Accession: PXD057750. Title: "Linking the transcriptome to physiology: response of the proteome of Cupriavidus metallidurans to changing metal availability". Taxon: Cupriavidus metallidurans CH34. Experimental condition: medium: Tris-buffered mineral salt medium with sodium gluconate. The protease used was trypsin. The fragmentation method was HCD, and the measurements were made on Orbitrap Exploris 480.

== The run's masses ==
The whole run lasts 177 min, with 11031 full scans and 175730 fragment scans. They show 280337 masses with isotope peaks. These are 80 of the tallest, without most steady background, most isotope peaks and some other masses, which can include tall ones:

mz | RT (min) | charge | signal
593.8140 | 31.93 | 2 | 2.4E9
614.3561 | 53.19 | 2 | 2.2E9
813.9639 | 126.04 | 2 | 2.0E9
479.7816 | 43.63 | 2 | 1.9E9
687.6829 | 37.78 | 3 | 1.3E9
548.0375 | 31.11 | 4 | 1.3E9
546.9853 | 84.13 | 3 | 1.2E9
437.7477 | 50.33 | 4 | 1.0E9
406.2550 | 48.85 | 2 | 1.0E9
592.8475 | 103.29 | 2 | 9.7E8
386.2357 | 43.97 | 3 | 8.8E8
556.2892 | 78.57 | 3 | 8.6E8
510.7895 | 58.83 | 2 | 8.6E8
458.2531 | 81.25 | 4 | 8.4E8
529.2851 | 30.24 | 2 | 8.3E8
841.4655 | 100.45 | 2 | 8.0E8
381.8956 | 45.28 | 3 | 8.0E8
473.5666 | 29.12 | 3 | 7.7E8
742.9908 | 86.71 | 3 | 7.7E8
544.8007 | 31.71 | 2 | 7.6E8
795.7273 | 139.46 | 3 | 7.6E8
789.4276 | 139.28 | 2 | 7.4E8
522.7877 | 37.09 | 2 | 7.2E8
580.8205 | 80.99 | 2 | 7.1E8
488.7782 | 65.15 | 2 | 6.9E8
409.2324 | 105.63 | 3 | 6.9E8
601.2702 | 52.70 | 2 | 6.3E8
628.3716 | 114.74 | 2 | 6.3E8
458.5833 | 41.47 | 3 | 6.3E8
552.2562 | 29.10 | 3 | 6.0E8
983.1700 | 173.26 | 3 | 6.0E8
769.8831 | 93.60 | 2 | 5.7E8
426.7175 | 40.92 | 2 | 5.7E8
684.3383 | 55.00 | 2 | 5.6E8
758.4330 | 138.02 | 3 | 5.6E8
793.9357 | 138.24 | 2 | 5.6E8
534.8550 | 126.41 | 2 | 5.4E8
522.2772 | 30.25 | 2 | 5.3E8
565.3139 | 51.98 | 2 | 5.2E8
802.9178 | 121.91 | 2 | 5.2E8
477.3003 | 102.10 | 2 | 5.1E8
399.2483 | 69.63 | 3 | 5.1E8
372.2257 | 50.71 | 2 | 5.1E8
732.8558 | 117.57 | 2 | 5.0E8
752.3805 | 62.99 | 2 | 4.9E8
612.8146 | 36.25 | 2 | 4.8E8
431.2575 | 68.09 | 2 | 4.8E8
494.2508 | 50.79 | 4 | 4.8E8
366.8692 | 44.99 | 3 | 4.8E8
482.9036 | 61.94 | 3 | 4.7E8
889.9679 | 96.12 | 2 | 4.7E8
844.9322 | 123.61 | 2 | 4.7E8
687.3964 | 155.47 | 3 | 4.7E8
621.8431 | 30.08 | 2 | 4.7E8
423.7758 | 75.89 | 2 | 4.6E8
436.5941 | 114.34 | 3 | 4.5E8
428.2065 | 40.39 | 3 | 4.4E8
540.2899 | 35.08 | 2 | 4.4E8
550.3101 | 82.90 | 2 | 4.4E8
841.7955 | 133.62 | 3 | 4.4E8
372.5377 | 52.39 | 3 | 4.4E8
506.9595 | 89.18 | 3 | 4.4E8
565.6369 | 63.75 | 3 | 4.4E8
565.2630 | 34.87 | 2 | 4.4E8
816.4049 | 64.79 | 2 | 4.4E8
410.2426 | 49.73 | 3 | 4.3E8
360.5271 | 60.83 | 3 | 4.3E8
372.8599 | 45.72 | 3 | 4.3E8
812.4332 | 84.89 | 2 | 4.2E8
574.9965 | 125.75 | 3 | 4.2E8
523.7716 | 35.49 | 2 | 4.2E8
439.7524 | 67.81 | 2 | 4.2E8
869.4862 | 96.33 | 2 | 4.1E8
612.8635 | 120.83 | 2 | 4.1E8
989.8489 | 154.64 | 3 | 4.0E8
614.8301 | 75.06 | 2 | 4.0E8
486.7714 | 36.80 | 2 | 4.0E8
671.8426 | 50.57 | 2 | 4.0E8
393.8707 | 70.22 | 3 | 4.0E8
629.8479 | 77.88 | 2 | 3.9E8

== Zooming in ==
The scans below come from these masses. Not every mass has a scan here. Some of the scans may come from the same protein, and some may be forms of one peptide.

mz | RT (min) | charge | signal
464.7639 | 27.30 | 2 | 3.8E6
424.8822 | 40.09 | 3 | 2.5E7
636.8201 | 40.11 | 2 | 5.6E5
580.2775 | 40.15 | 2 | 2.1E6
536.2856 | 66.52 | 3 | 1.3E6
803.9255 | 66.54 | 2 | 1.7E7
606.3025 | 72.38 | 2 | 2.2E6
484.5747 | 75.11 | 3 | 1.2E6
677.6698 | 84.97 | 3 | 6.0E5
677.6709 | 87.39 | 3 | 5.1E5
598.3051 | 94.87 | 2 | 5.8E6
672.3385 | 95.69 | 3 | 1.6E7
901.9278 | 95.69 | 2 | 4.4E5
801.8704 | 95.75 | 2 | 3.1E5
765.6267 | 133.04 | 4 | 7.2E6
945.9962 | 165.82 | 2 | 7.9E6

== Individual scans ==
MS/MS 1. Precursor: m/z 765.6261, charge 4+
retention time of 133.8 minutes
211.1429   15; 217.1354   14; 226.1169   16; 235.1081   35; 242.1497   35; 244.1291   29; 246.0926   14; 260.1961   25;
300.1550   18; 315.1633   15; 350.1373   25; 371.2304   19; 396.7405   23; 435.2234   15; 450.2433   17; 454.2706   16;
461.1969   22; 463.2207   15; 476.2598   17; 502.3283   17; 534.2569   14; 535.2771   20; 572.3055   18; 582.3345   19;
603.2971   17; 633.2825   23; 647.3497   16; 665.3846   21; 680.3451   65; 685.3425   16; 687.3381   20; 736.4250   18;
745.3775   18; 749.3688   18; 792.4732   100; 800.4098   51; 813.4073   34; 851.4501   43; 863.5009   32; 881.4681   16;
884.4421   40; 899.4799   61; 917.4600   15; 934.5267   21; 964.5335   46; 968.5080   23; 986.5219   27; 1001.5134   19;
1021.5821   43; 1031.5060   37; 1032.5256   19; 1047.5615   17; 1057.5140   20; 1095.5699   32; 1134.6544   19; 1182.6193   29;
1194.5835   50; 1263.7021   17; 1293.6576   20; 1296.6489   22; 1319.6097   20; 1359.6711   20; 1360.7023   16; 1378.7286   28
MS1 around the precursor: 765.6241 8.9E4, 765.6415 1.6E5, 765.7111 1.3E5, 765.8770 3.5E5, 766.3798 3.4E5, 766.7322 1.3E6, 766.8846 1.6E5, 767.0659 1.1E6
Fragment matches: [(1194.58, "y9"), (884.44, "y7"), (1031.51, "y8"), (242.15, "b3"), (813.41, "y6"), (535.28, "b11-H2O^2"), (1293.66, "y10"), (685.34, "y5")]
Candidate sequences: {"GLAFGGSLMRPEATGYGTVYFAQEMLHR": "strong"}

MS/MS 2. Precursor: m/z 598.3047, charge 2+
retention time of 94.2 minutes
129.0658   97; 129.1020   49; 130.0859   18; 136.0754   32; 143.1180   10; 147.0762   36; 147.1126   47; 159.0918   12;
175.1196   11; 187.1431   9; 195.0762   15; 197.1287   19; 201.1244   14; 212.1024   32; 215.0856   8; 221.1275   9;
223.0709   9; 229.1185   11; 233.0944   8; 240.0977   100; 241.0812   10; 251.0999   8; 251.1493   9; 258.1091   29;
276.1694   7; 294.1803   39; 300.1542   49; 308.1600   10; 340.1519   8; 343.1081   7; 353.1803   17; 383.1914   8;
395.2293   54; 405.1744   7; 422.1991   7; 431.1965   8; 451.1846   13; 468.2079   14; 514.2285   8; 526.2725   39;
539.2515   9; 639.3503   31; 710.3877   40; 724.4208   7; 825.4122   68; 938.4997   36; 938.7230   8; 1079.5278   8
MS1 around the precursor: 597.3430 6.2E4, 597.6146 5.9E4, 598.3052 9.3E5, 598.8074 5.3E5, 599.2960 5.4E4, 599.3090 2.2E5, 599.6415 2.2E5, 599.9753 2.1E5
Fragment matches: [(240.10, "b2-H2O"), (825.41, "y7"), (395.23, "y3"), (300.15, "internal LDA"), (129.10, "y1-H2O"), (147.11, "y1"), (710.39, "y6"), (526.27, "y4"), (294.18, "y2"), (938.50, "y8"), (639.35, "y5"), (258.11, "b2"), (130.09, "y1-NH3"), (353.18, "b3-H2O"), (201.12, "internal LD-CO"), (468.21, "b4-H2O"), (229.12, "internal LD"), (241.08, "b2-NH3"), (539.25, "b5-H2O"), (215.09, "internal MT-H2O"), (431.20, "internal DALM"), (233.09, "internal MT"), (276.17, "y2-H2O")]
Candidate sequences: {"EQLDALMTFK": "very strong"}

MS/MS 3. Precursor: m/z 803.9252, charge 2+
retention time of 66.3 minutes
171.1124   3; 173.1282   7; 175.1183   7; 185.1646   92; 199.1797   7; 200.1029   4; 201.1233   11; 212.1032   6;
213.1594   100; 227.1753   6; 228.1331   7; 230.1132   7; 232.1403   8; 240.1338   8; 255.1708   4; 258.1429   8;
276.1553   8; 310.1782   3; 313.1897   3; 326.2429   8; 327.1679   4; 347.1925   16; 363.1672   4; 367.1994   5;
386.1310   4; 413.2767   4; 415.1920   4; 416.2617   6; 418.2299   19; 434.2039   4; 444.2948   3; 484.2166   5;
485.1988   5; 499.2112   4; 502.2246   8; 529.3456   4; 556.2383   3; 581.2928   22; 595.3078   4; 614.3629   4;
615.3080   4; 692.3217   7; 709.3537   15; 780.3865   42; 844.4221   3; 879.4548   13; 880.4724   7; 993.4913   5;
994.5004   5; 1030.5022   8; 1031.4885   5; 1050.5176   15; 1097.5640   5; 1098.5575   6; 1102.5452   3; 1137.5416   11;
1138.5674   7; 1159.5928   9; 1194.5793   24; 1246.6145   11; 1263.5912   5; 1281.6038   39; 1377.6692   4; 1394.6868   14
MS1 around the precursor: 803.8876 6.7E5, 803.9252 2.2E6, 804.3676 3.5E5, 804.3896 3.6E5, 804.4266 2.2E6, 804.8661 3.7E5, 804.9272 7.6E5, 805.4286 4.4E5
Fragment matches: [(213.16, "b2"), (185.16, "a2"), (780.39, "y7"), (1281.60, "y13"), (1194.58, "y12"), (581.29, "y5"), (418.23, "y4"), (347.19, "y3"), (1050.52, "y10"), (709.35, "y6"), (1394.69, "y14"), (879.45, "y8"), (201.12, "internal LS"), (1137.54, "y11"), (258.14, "y2-H2O"), (276.16, "y2"), (326.24, "b3"), (199.18, "internal LL-CO"), (173.13, "internal LS-CO"), (692.32, "y6-NH3"), (227.18, "internal LL"), (1263.59, "y13-H2O"), (994.50, "y9 iso1"), (993.49, "y9"), (200.10, "internal AQ"), (413.28, "b4"), (434.20, "internal AQYA"), (363.17, "internal AQY"), (1377.67, "y14-NH3"), (171.11, "internal VA")]
Candidate sequences: {"VLLSGSGNVAQYAAEK": "very strong"}

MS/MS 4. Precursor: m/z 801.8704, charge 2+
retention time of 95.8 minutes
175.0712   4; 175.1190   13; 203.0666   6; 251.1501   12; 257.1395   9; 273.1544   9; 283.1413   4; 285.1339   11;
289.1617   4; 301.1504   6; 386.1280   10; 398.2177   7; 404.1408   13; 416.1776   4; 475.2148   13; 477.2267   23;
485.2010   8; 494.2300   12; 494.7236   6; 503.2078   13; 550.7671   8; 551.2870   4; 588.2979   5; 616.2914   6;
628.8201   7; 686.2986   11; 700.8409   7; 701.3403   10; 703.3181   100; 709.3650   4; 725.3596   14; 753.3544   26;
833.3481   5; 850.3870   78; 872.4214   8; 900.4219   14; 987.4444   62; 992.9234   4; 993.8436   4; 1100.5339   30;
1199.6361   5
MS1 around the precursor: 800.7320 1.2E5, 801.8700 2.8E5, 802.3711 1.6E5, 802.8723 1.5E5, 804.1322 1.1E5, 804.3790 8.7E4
Fragment matches: [(703.32, "y6"), (850.39, "y7"), (987.44, "y8"), (1100.53, "y9"), (753.35, "b8"), (477.23, "y4"), (900.42, "b9"), (725.36, "a8"), (404.14, "b5"), (475.21, "a6"), (503.21, "b6"), (175.12, "y1"), (251.15, "internal LH"), (494.23, "y8^2"), (686.30, "y6-NH3"), (285.13, "internal HF"), (701.34, "y13^2 iso1"), (386.13, "b5-H2O"), (257.14, "internal HF-CO"), (550.77, "y9^2"), (872.42, "a9"), (485.20, "b6-H2O"), (628.82, "y11^2"), (398.22, "internal LHF"), (700.84, "y13^2"), (301.15, "internal SGGV"), (616.29, "b7"), (203.07, "b2"), (588.30, "a7"), (175.07, "a2"), (289.16, "y2")]
Candidate sequences: {"SDSGGVLHFPEGMNR": "very strong"}

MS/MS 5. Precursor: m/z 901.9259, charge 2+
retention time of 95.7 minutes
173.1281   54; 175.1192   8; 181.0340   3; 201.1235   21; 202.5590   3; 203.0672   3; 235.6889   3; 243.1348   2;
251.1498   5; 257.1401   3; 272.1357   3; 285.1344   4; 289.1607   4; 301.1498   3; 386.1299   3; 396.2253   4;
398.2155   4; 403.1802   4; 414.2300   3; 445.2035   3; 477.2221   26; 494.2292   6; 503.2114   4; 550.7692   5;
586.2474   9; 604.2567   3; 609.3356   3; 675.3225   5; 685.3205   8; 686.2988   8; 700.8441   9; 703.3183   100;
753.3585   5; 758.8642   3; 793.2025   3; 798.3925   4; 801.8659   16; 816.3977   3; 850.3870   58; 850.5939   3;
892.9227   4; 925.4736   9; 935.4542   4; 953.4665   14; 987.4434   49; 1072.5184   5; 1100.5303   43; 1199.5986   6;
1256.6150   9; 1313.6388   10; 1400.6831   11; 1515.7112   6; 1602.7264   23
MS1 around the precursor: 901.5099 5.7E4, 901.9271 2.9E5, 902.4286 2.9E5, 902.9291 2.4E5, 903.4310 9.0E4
Compared with scan 4, this peptide measures about 200.11 Da heavier. Shared peaks include scan 4's y1, y2, y4, y7, y8, y8^2 and y13^2. Moved by the same mass: scan 4's b2 to 403.18 (b4 here), b5 to 604.26 (b7 here), b6 to 703.32 (b8 here), b7 to 816.40 (b9 here), b8 to 953.47 (b10 here).
Fragment matches: [(703.32, "b8"), (850.39, "y7"), (173.13, "a2"), (987.44, "y8"), (1100.53, "b11"), (477.22, "y4"), (1602.73, "y15"), (201.12, "b2"), (801.87, "y15^2"), (953.47, "b10"), (1400.68, "y13"), (1313.64, "y12"), (700.84, "y13^2"), (586.25, "b7-H2O"), (925.47, "a10"), (1256.62, "y11"), (175.12, "y1"), (686.30, "y6-NH3"), (685.32, "b8-H2O"), (1199.60, "y10"), (494.23, "y8^2"), (1515.71, "y14"), (251.15, "internal LH"), (550.77, "b11^2"), (935.45, "b10-H2O"), (398.22, "internal LHF"), (892.92, "precursor-H2O^2"), (798.39, "b9-H2O"), (289.16, "y2"), (403.18, "b4"), (285.13, "internal HF"), (816.40, "b9"), (301.15, "internal SGGV"), (203.07, "internal SD"), (257.14, "internal HF-CO"), (272.14, "y2-NH3"), (604.26, "b7")]
Candidate sequences: {"TVSDSGGVLHFPEGMNR": "very strong"}

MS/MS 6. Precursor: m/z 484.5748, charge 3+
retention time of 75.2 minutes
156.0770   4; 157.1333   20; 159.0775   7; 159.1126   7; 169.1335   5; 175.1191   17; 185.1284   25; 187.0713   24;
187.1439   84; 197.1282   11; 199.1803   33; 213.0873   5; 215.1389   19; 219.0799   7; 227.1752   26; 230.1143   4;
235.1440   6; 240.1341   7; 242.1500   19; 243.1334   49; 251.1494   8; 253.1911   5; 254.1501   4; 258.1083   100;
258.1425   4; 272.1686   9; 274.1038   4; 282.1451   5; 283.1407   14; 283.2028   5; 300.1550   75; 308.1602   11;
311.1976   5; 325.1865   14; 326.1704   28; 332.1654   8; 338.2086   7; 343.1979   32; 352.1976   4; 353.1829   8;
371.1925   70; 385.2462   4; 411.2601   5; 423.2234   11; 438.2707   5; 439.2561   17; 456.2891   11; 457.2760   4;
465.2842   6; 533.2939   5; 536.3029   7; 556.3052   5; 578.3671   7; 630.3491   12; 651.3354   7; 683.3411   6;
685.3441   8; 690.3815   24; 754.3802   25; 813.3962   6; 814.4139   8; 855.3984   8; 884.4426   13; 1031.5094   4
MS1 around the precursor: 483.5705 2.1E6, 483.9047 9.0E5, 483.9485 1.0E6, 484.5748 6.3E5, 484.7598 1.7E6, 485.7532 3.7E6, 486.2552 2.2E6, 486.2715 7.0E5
Compared with scan 1, this peptide measures about 1607.77 Da lighter. Shared peaks include that scan's y5, y6, y7 and y8.
Fragment matches: [(175.12, "y1"), (884.44, "y7"), (685.34, "y5"), (240.13, "b3-H2O"), (159.08, "b2"), (813.40, "y6"), (556.31, "y4"), (258.14, "b3"), (1031.51, "y8")]
Candidate sequences: {"GTVYFAQEMLHR": "strong"}

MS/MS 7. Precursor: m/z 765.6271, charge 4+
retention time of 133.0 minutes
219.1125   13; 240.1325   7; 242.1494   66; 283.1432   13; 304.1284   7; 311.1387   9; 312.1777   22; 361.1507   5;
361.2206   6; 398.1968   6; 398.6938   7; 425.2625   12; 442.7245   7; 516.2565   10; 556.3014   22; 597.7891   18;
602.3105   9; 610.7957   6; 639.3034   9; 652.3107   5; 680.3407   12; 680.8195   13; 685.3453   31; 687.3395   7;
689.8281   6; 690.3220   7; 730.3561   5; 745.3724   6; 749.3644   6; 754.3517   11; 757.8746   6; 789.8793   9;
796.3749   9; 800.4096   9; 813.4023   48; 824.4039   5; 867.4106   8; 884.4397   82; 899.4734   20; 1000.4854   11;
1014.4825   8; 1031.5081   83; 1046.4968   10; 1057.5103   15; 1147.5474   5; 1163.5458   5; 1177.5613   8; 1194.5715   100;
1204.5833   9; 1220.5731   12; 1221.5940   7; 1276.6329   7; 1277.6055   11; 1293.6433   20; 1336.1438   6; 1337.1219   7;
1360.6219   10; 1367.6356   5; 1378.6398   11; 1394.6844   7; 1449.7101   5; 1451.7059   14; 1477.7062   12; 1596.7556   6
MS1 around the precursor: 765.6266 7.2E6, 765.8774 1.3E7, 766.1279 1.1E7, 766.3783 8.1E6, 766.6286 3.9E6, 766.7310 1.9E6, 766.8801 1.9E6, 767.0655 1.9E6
The same precursor as scan 1. The peaks in common include scan 1's b3, y5, y6, y7, y8, y9 and y10.
Fragment matches: [(1194.57, "y9"), (1031.51, "y8"), (884.44, "y7"), (242.15, "b3"), (813.40, "y6"), (685.35, "y5"), (312.18, "y2"), (556.30, "y4"), (1293.64, "y10"), (597.79, "y9^2"), (1451.71, "y12"), (219.11, "internal AF"), (283.14, "internal YF-CO"), (425.26, "y3"), (516.26, "y8^2"), (796.37, "y6-NH3"), (311.14, "internal YF"), (1014.48, "y8-NH3"), (867.41, "y7-NH3"), (1394.68, "y11"), (398.69, "y6-NH3^2"), (442.72, "y7^2"), (1336.14, "y24^2"), (1596.76, "y13-H2O"), (398.20, "y6-H2O^2"), (824.40, "b17-H2O^2")]
Candidate sequences: {"GLAFGGSLMRPEATGYGTVYFAQEMLHR": "strong"}

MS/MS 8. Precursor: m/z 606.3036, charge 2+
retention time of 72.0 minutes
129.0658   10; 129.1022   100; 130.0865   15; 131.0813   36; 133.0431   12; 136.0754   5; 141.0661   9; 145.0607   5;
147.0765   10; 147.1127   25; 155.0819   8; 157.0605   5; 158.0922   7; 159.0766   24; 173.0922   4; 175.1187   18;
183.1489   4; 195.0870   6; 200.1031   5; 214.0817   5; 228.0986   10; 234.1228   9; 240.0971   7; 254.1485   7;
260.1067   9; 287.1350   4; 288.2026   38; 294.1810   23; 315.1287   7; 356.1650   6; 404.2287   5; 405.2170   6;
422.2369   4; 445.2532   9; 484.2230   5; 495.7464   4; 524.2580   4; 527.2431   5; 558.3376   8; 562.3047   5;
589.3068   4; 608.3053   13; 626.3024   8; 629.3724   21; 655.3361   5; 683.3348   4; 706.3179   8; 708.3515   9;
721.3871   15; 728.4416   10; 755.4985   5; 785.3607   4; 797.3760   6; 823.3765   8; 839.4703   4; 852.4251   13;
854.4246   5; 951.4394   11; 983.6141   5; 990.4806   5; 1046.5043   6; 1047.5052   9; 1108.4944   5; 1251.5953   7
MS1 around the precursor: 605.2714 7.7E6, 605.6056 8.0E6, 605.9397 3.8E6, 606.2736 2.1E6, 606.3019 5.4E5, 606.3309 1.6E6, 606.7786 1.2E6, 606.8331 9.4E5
Against scan 2, this peptide measures about 16.00 Da heavier. The peaks in common include that scan's y1 and y2. Moved by the same mass: scan 2's y5 to 655.34.
Fragment matches: [(129.10, "y1-H2O"), (147.11, "y1"), (294.18, "y2"), (130.09, "y1-NH3"), (240.10, "b2-H2O"), (854.42, "b8-CH4SO"), (655.34, "y5"), (524.26, "y4-H2O")]
Candidate sequences: {"EQLDALM[Oxidation]TFK": "strong"}

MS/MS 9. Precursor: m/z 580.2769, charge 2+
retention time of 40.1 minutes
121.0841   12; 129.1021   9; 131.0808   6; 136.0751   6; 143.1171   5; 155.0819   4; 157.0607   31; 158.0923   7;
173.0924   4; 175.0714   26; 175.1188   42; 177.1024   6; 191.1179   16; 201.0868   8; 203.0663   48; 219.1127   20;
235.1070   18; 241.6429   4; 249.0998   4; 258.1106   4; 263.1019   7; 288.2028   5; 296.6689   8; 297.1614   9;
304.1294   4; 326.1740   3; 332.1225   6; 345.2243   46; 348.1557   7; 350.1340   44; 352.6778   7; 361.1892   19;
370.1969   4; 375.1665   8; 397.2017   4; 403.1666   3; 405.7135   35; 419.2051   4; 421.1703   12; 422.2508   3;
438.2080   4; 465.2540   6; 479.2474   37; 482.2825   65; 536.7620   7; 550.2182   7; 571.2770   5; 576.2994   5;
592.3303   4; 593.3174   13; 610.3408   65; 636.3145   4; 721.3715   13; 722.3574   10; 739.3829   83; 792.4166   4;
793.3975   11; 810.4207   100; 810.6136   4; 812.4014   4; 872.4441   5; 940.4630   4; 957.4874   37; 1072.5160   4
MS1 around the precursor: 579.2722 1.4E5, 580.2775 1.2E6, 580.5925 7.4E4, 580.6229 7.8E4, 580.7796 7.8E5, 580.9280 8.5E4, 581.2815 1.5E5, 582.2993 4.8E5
Fragment matches: [(810.42, "y7"), (739.38, "y6"), (482.28, "y4"), (610.34, "y5"), (203.07, "b2"), (345.22, "y3"), (350.13, "b3"), (175.12, "y1"), (957.49, "y8"), (479.25, "y8^2"), (405.71, "y7^2"), (175.07, "a2"), (219.11, "internal FA"), (361.19, "y6-H2O^2"), (235.11, "internal DF-CO"), (191.12, "internal FA-CO"), (593.32, "y5-NH3"), (721.37, "y6-H2O"), (421.17, "b4"), (793.40, "y7-NH3"), (722.36, "y6-NH3"), (297.16, "y5-NH3^2"), (201.09, "internal AE"), (348.16, "internal FAE"), (550.22, "b5"), (158.09, "y1-NH3"), (263.10, "internal DF"), (536.76, "y9^2"), (465.25, "y4-NH3"), (332.12, "b3-H2O"), (571.28, "precursor-H2O^2"), (288.20, "y2"), (258.11, "internal EQ"), (940.46, "y8-NH3"), (173.09, "internal AE-CO"), (1072.52, "y9"), (792.42, "y7-H2O"), (370.20, "y6^2"), (397.20, "y7-NH3^2")]
Candidate sequences: {"SDFAEQHGLR": "very strong"}

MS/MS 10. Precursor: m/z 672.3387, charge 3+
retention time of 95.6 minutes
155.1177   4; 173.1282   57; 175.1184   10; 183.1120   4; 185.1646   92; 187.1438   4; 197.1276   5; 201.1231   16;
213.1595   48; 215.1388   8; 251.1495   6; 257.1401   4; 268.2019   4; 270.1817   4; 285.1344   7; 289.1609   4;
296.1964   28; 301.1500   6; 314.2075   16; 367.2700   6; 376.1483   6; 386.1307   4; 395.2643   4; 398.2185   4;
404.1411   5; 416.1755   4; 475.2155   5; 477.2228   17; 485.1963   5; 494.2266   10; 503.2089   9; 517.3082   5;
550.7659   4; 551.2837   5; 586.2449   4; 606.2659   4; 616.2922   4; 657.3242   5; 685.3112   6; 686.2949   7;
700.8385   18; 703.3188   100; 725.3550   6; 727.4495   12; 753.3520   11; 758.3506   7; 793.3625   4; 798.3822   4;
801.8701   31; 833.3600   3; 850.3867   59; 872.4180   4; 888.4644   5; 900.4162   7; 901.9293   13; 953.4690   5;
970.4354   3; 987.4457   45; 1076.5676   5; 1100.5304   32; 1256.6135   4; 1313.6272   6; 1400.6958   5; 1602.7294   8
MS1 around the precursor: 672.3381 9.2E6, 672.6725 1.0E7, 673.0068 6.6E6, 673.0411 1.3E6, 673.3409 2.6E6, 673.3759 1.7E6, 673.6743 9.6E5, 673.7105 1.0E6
Relative to scan 5, this peptide measures about 212.16 Da heavier. The two peak together, so the shorter may have broken off the longer in the ion source. The peaks in common include scan 5's y4, y7, y8, y8^2, y11, y13^2, y15 and y15^2.
Fragment matches: [(703.32, "y6"), (185.16, "a2"), (850.39, "y7"), (173.13, "internal TV-CO"), (213.16, "b2"), (987.45, "y8"), (1100.53, "y9"), (801.87, "y15^2"), (296.20, "b3-H2O"), (700.84, "y13^2"), (477.22, "y4"), (201.12, "internal TV"), (314.21, "b3"), (901.93, "y17^2"), (175.12, "y1"), (494.23, "y8^2"), (215.14, "internal LT"), (1602.73, "y15"), (686.29, "y6-NH3"), (285.13, "internal HF"), (758.35, "y14^2"), (251.15, "internal LH"), (301.15, "internal SGGV"), (685.31, "y6-H2O"), (657.32, "y12^2"), (197.13, "internal LT-H2O"), (257.14, "internal HF-CO"), (398.22, "internal LHF"), (793.36, "y15-NH3^2"), (606.27, "y5"), (183.11, "internal TV-H2O"), (1256.61, "y11"), (187.14, "internal LT-CO"), (395.26, "b4-H2O"), (289.16, "y2"), (270.18, "internal GVL"), (550.77, "y9^2"), (833.36, "y7-NH3")]
Candidate sequences: {"VLTVSDSGGVLHFPEGMNR": "very strong"}

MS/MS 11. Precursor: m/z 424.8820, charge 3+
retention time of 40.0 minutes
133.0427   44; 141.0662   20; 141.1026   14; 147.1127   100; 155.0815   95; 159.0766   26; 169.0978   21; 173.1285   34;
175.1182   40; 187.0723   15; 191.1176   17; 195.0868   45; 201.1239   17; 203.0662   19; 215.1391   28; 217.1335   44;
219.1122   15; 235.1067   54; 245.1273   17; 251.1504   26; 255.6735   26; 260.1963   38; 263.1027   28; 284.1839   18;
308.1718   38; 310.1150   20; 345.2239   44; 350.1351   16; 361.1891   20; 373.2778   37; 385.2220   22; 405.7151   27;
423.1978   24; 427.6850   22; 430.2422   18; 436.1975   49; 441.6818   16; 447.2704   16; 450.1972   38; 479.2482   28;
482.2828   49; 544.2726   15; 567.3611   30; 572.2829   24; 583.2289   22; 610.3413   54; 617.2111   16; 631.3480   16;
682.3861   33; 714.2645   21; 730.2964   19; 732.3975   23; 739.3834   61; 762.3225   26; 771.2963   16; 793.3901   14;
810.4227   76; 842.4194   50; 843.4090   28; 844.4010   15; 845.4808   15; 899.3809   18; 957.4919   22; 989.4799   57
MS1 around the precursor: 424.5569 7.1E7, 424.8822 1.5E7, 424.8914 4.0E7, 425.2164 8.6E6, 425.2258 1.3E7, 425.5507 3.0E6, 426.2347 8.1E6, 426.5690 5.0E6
Relative to scan 9, the neutral mass is about 113.08 Da heavier. Shared peaks include scan 9's y3, y4, y5, y6, y7, y7^2, y8 and y8^2.
Fragment matches: [(810.42, "y7"), (739.38, "y6"), (610.34, "y5"), (482.28, "y4"), (345.22, "y3"), (175.12, "y1"), (308.17, "internal HGL"), (173.13, "a2"), (479.25, "y8^2"), (405.72, "y7^2"), (957.49, "y8"), (361.19, "y6-H2O^2"), (201.12, "b2"), (350.14, "internal SDF"), (793.39, "y7-NH3")]
Candidate sequences: {"LSDFAEQHGLR": "very strong"}
Probably co-isolated: KGPFC[Carbamidomethyl]DGHLLK [z=3] - y1 147.11, y2 260.20, y3 373.28, b4 430.24, y5 567.36, y6 682.39, b7 762.32, y7 842.42, b8 899.38, y8 989.48

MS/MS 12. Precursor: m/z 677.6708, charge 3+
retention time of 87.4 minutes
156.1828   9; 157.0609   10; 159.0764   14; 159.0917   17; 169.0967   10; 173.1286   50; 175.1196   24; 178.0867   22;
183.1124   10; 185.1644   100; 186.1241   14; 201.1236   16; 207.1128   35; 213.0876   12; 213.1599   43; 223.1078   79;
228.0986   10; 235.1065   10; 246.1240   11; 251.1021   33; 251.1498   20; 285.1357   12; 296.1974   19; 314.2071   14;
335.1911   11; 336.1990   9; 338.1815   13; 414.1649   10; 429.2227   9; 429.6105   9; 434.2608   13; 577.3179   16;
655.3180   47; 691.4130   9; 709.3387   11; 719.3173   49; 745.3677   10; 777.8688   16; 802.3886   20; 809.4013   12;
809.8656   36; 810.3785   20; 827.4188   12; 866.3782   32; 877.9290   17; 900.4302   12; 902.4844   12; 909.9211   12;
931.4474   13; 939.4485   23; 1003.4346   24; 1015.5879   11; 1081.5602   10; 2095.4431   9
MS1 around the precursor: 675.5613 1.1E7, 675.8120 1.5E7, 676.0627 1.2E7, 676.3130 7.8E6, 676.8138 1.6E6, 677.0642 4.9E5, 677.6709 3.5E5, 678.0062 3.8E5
Relative to scan 10, this peptide measures about 16.00 Da heavier. The peaks in common include scan 10's b2, b3 and y1. Shifted by that mass, divided by the ion's charge: scan 10's y6 to 719.32, y7 to 866.38, y8 to 1003.43, y15^2 to 809.87, y17^2 to 909.92.
Fragment matches: [(185.16, "a2"), (719.32, "y6"), (655.32, "y6-CH4SO"), (213.16, "b2"), (809.87, "y15^2"), (866.38, "y7"), (175.12, "y1"), (1003.43, "y8"), (802.39, "y7-CH4SO"), (296.20, "b3-H2O"), (877.93, "y17-CH4SO^2"), (777.87, "y15-CH4SO^2"), (314.21, "b3"), (909.92, "y17^2"), (429.22, "y4-CH4SO")]
Candidate sequences: {"VLTVSDSGGVLHFPEGM[Oxidation]NR": "strong"}

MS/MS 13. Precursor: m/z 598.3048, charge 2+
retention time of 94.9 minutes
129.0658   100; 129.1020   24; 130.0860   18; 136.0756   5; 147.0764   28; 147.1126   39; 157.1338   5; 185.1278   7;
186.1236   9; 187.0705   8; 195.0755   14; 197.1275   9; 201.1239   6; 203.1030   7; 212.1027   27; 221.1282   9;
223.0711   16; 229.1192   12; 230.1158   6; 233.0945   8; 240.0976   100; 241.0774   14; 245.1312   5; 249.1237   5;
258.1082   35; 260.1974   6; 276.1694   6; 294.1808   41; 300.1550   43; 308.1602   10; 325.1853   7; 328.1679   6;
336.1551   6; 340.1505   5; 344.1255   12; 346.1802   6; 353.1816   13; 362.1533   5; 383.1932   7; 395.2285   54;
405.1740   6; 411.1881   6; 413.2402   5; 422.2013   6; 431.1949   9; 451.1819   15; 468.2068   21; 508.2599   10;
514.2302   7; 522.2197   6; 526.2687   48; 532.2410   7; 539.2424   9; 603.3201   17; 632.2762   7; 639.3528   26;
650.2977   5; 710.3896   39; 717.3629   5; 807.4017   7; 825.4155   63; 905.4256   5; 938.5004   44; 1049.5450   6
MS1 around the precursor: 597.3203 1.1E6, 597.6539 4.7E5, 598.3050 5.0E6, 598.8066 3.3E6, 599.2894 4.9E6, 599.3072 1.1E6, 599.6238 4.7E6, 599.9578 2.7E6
The same precursor as scan 2. Recurring here: that scan's y1, y2, y3, y4, y5, y6, y7 and y8.
Fragment matches: [(240.10, "b2-H2O"), (825.42, "y7"), (395.23, "y3"), (526.27, "y4"), (938.50, "y8"), (300.16, "internal LDA"), (294.18, "y2"), (147.11, "y1"), (710.39, "y6"), (258.11, "b2"), (639.35, "y5"), (129.10, "y1-H2O"), (468.21, "b4-H2O"), (130.09, "y1-NH3"), (353.18, "b3-H2O"), (229.12, "internal LD"), (508.26, "y4-H2O"), (539.24, "b5-H2O"), (431.19, "internal DALM"), (221.13, "internal TF-CO"), (187.07, "internal DA"), (233.09, "internal MT"), (807.40, "y7-H2O"), (185.13, "internal AL"), (276.17, "y2-H2O"), (201.12, "internal LD-CO"), (346.18, "internal LMT"), (230.12, "a2"), (328.17, "internal LMT-H2O"), (413.24, "internal LDAL"), (249.12, "internal TF"), (157.13, "internal AL-CO"), (245.13, "internal LM")]
Candidate sequences: {"EQLDALMTFK": "very strong"}

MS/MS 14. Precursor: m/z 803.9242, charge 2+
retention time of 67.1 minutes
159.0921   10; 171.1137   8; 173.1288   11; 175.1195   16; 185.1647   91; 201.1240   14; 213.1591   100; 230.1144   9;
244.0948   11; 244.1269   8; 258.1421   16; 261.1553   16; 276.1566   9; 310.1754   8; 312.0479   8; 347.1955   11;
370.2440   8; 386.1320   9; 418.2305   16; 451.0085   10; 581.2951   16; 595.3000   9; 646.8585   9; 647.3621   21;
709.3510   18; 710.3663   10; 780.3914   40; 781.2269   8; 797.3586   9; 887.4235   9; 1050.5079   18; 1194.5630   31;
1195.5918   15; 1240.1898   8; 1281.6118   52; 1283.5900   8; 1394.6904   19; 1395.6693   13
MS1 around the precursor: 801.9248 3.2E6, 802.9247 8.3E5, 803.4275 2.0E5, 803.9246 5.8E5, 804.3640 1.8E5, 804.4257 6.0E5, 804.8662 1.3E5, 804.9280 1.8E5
Same precursor as scan 3. The peaks in common include that scan's y4, y5, y6, y7, y10, y12, y13 and y14.
Fragment matches: [(213.16, "b2"), (185.16, "a2"), (1281.61, "y13"), (780.39, "y7"), (1194.56, "y12"), (1394.69, "y14"), (1050.51, "y10"), (709.35, "y6"), (258.14, "y2-H2O"), (581.30, "y5"), (418.23, "y4"), (201.12, "internal LS"), (173.13, "internal LS-CO"), (347.20, "y3"), (276.16, "y2"), (171.11, "internal VA")]
Candidate sequences: {"VLLSGSGNVAQYAAEK": "very strong"}

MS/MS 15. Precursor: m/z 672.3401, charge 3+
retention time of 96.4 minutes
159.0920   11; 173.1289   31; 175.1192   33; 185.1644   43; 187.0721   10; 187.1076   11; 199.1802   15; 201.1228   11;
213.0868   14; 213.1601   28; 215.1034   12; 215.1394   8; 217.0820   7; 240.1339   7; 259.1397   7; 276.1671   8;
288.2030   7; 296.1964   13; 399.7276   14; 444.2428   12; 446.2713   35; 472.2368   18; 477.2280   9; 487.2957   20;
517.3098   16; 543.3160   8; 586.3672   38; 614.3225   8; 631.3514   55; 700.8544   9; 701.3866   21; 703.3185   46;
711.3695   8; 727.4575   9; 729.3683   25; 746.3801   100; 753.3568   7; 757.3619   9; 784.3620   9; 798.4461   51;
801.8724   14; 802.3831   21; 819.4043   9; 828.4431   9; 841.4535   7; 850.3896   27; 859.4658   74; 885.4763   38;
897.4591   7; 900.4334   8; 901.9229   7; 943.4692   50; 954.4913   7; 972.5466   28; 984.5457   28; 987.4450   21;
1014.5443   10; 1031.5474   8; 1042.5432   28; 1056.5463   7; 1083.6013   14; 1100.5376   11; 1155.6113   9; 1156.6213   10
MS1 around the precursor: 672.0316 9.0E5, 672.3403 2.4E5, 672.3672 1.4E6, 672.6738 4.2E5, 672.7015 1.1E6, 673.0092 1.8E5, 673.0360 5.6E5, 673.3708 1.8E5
The same precursor as scan 10. The peaks in common include scan 10's y4, y6, y7, y8, y9, y13^2, y15^2 and y17^2.
Fragment matches: [(703.32, "y6"), (185.16, "a2"), (175.12, "y1"), (213.16, "b2"), (850.39, "y7"), (987.45, "y8"), (801.87, "y15^2"), (296.20, "b3-H2O"), (1100.54, "y9"), (700.85, "y13^2"), (477.23, "y4"), (897.46, "b10-H2O"), (901.92, "y17^2")]
Candidate sequences: {"VLTVSDSGGVLHFPEGMNR": "very strong"}
Probably co-isolated: VKSEVGEVDVLINNAGITR [z=3] - y2 276.17, b4 444.24, y4 446.27, y5 517.31, b5 543.32, y6 631.35, b8 828.44, b9 943.47, b10 1042.54

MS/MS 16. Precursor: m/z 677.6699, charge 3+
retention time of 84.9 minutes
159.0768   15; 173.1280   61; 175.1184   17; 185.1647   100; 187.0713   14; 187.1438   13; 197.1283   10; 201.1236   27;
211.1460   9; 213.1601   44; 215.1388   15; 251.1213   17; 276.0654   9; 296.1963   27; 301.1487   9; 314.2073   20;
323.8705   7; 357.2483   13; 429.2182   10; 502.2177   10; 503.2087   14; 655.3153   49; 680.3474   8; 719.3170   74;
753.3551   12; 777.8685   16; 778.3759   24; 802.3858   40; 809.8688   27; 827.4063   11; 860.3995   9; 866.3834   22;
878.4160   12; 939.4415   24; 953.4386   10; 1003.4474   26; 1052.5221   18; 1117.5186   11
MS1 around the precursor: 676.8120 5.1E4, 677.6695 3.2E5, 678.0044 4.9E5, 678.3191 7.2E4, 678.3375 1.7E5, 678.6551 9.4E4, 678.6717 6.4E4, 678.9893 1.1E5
Same precursor as scan 12, but 2 min earlier. The peaks in common include that scan's b2, b3, y1, y6, y7, y8 and y15^2.
Fragment matches: [(185.16, "a2"), (719.32, "y6"), (173.13, "internal TV-CO"), (655.32, "y6-CH4SO"), (213.16, "b2"), (802.39, "y7-CH4SO"), (809.87, "y15^2"), (296.20, "b3-H2O"), (201.12, "internal TV"), (1003.45, "y8"), (939.44, "y8-CH4SO"), (778.38, "y15-CH4SO^2 iso1"), (866.38, "y7"), (314.21, "b3"), (1052.52, "y9-CH4SO"), (175.12, "y1"), (777.87, "y15-CH4SO^2"), (159.08, "internal EG-CO"), (215.14, "internal LT"), (187.07, "internal EG"), (187.14, "internal LT-CO"), (429.22, "y4-CH4SO"), (502.22, "y8^2"), (197.13, "internal LT-H2O"), (301.15, "internal SGGV")]
Candidate sequences: {"VLTVSDSGGVLHFPEGM[Oxidation]NR": "strong"}

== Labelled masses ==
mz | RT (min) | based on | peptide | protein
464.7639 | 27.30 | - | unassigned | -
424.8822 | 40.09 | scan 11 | LSDFAEQHGLR | gdhA
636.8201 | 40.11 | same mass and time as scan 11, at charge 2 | LSDFAEQHGLR | gdhA
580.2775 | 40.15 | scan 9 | SDFAEQHGLR | gdhA
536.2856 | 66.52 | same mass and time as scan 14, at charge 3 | VLLSGSGNVAQYAAEK | gdhA
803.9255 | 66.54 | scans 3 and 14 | VLLSGSGNVAQYAAEK | gdhA
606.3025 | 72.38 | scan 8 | EQLDALM[Oxidation]TFK | gdhA
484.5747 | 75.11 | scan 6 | GTVYFAQEMLHR | gdhA
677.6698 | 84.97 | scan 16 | VLTVSDSGGVLHFPEGM[Oxidation]NR | gdhA
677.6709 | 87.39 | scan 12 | VLTVSDSGGVLHFPEGM[Oxidation]NR | gdhA
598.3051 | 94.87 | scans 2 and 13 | EQLDALMTFK | gdhA
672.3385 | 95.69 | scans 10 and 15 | VLTVSDSGGVLHFPEGMNR | gdhA
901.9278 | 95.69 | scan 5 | TVSDSGGVLHFPEGMNR | gdhA
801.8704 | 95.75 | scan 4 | SDSGGVLHFPEGMNR | gdhA
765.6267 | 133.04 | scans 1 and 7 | GLAFGGSLMRPEATGYGTVYFAQEMLHR | gdhA
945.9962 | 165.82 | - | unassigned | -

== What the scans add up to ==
- Scans 1, 2, 3, 4, 5, 6, 7, 8, 9, 10, 11, 12, 13, 14, 15 and 16: 9 peptides of Glutamate dehydrogenase (gdhA, Q1LD03). These scans cover residues 212-239, 249-264, 272-300 and 307-317 of its 462 residues.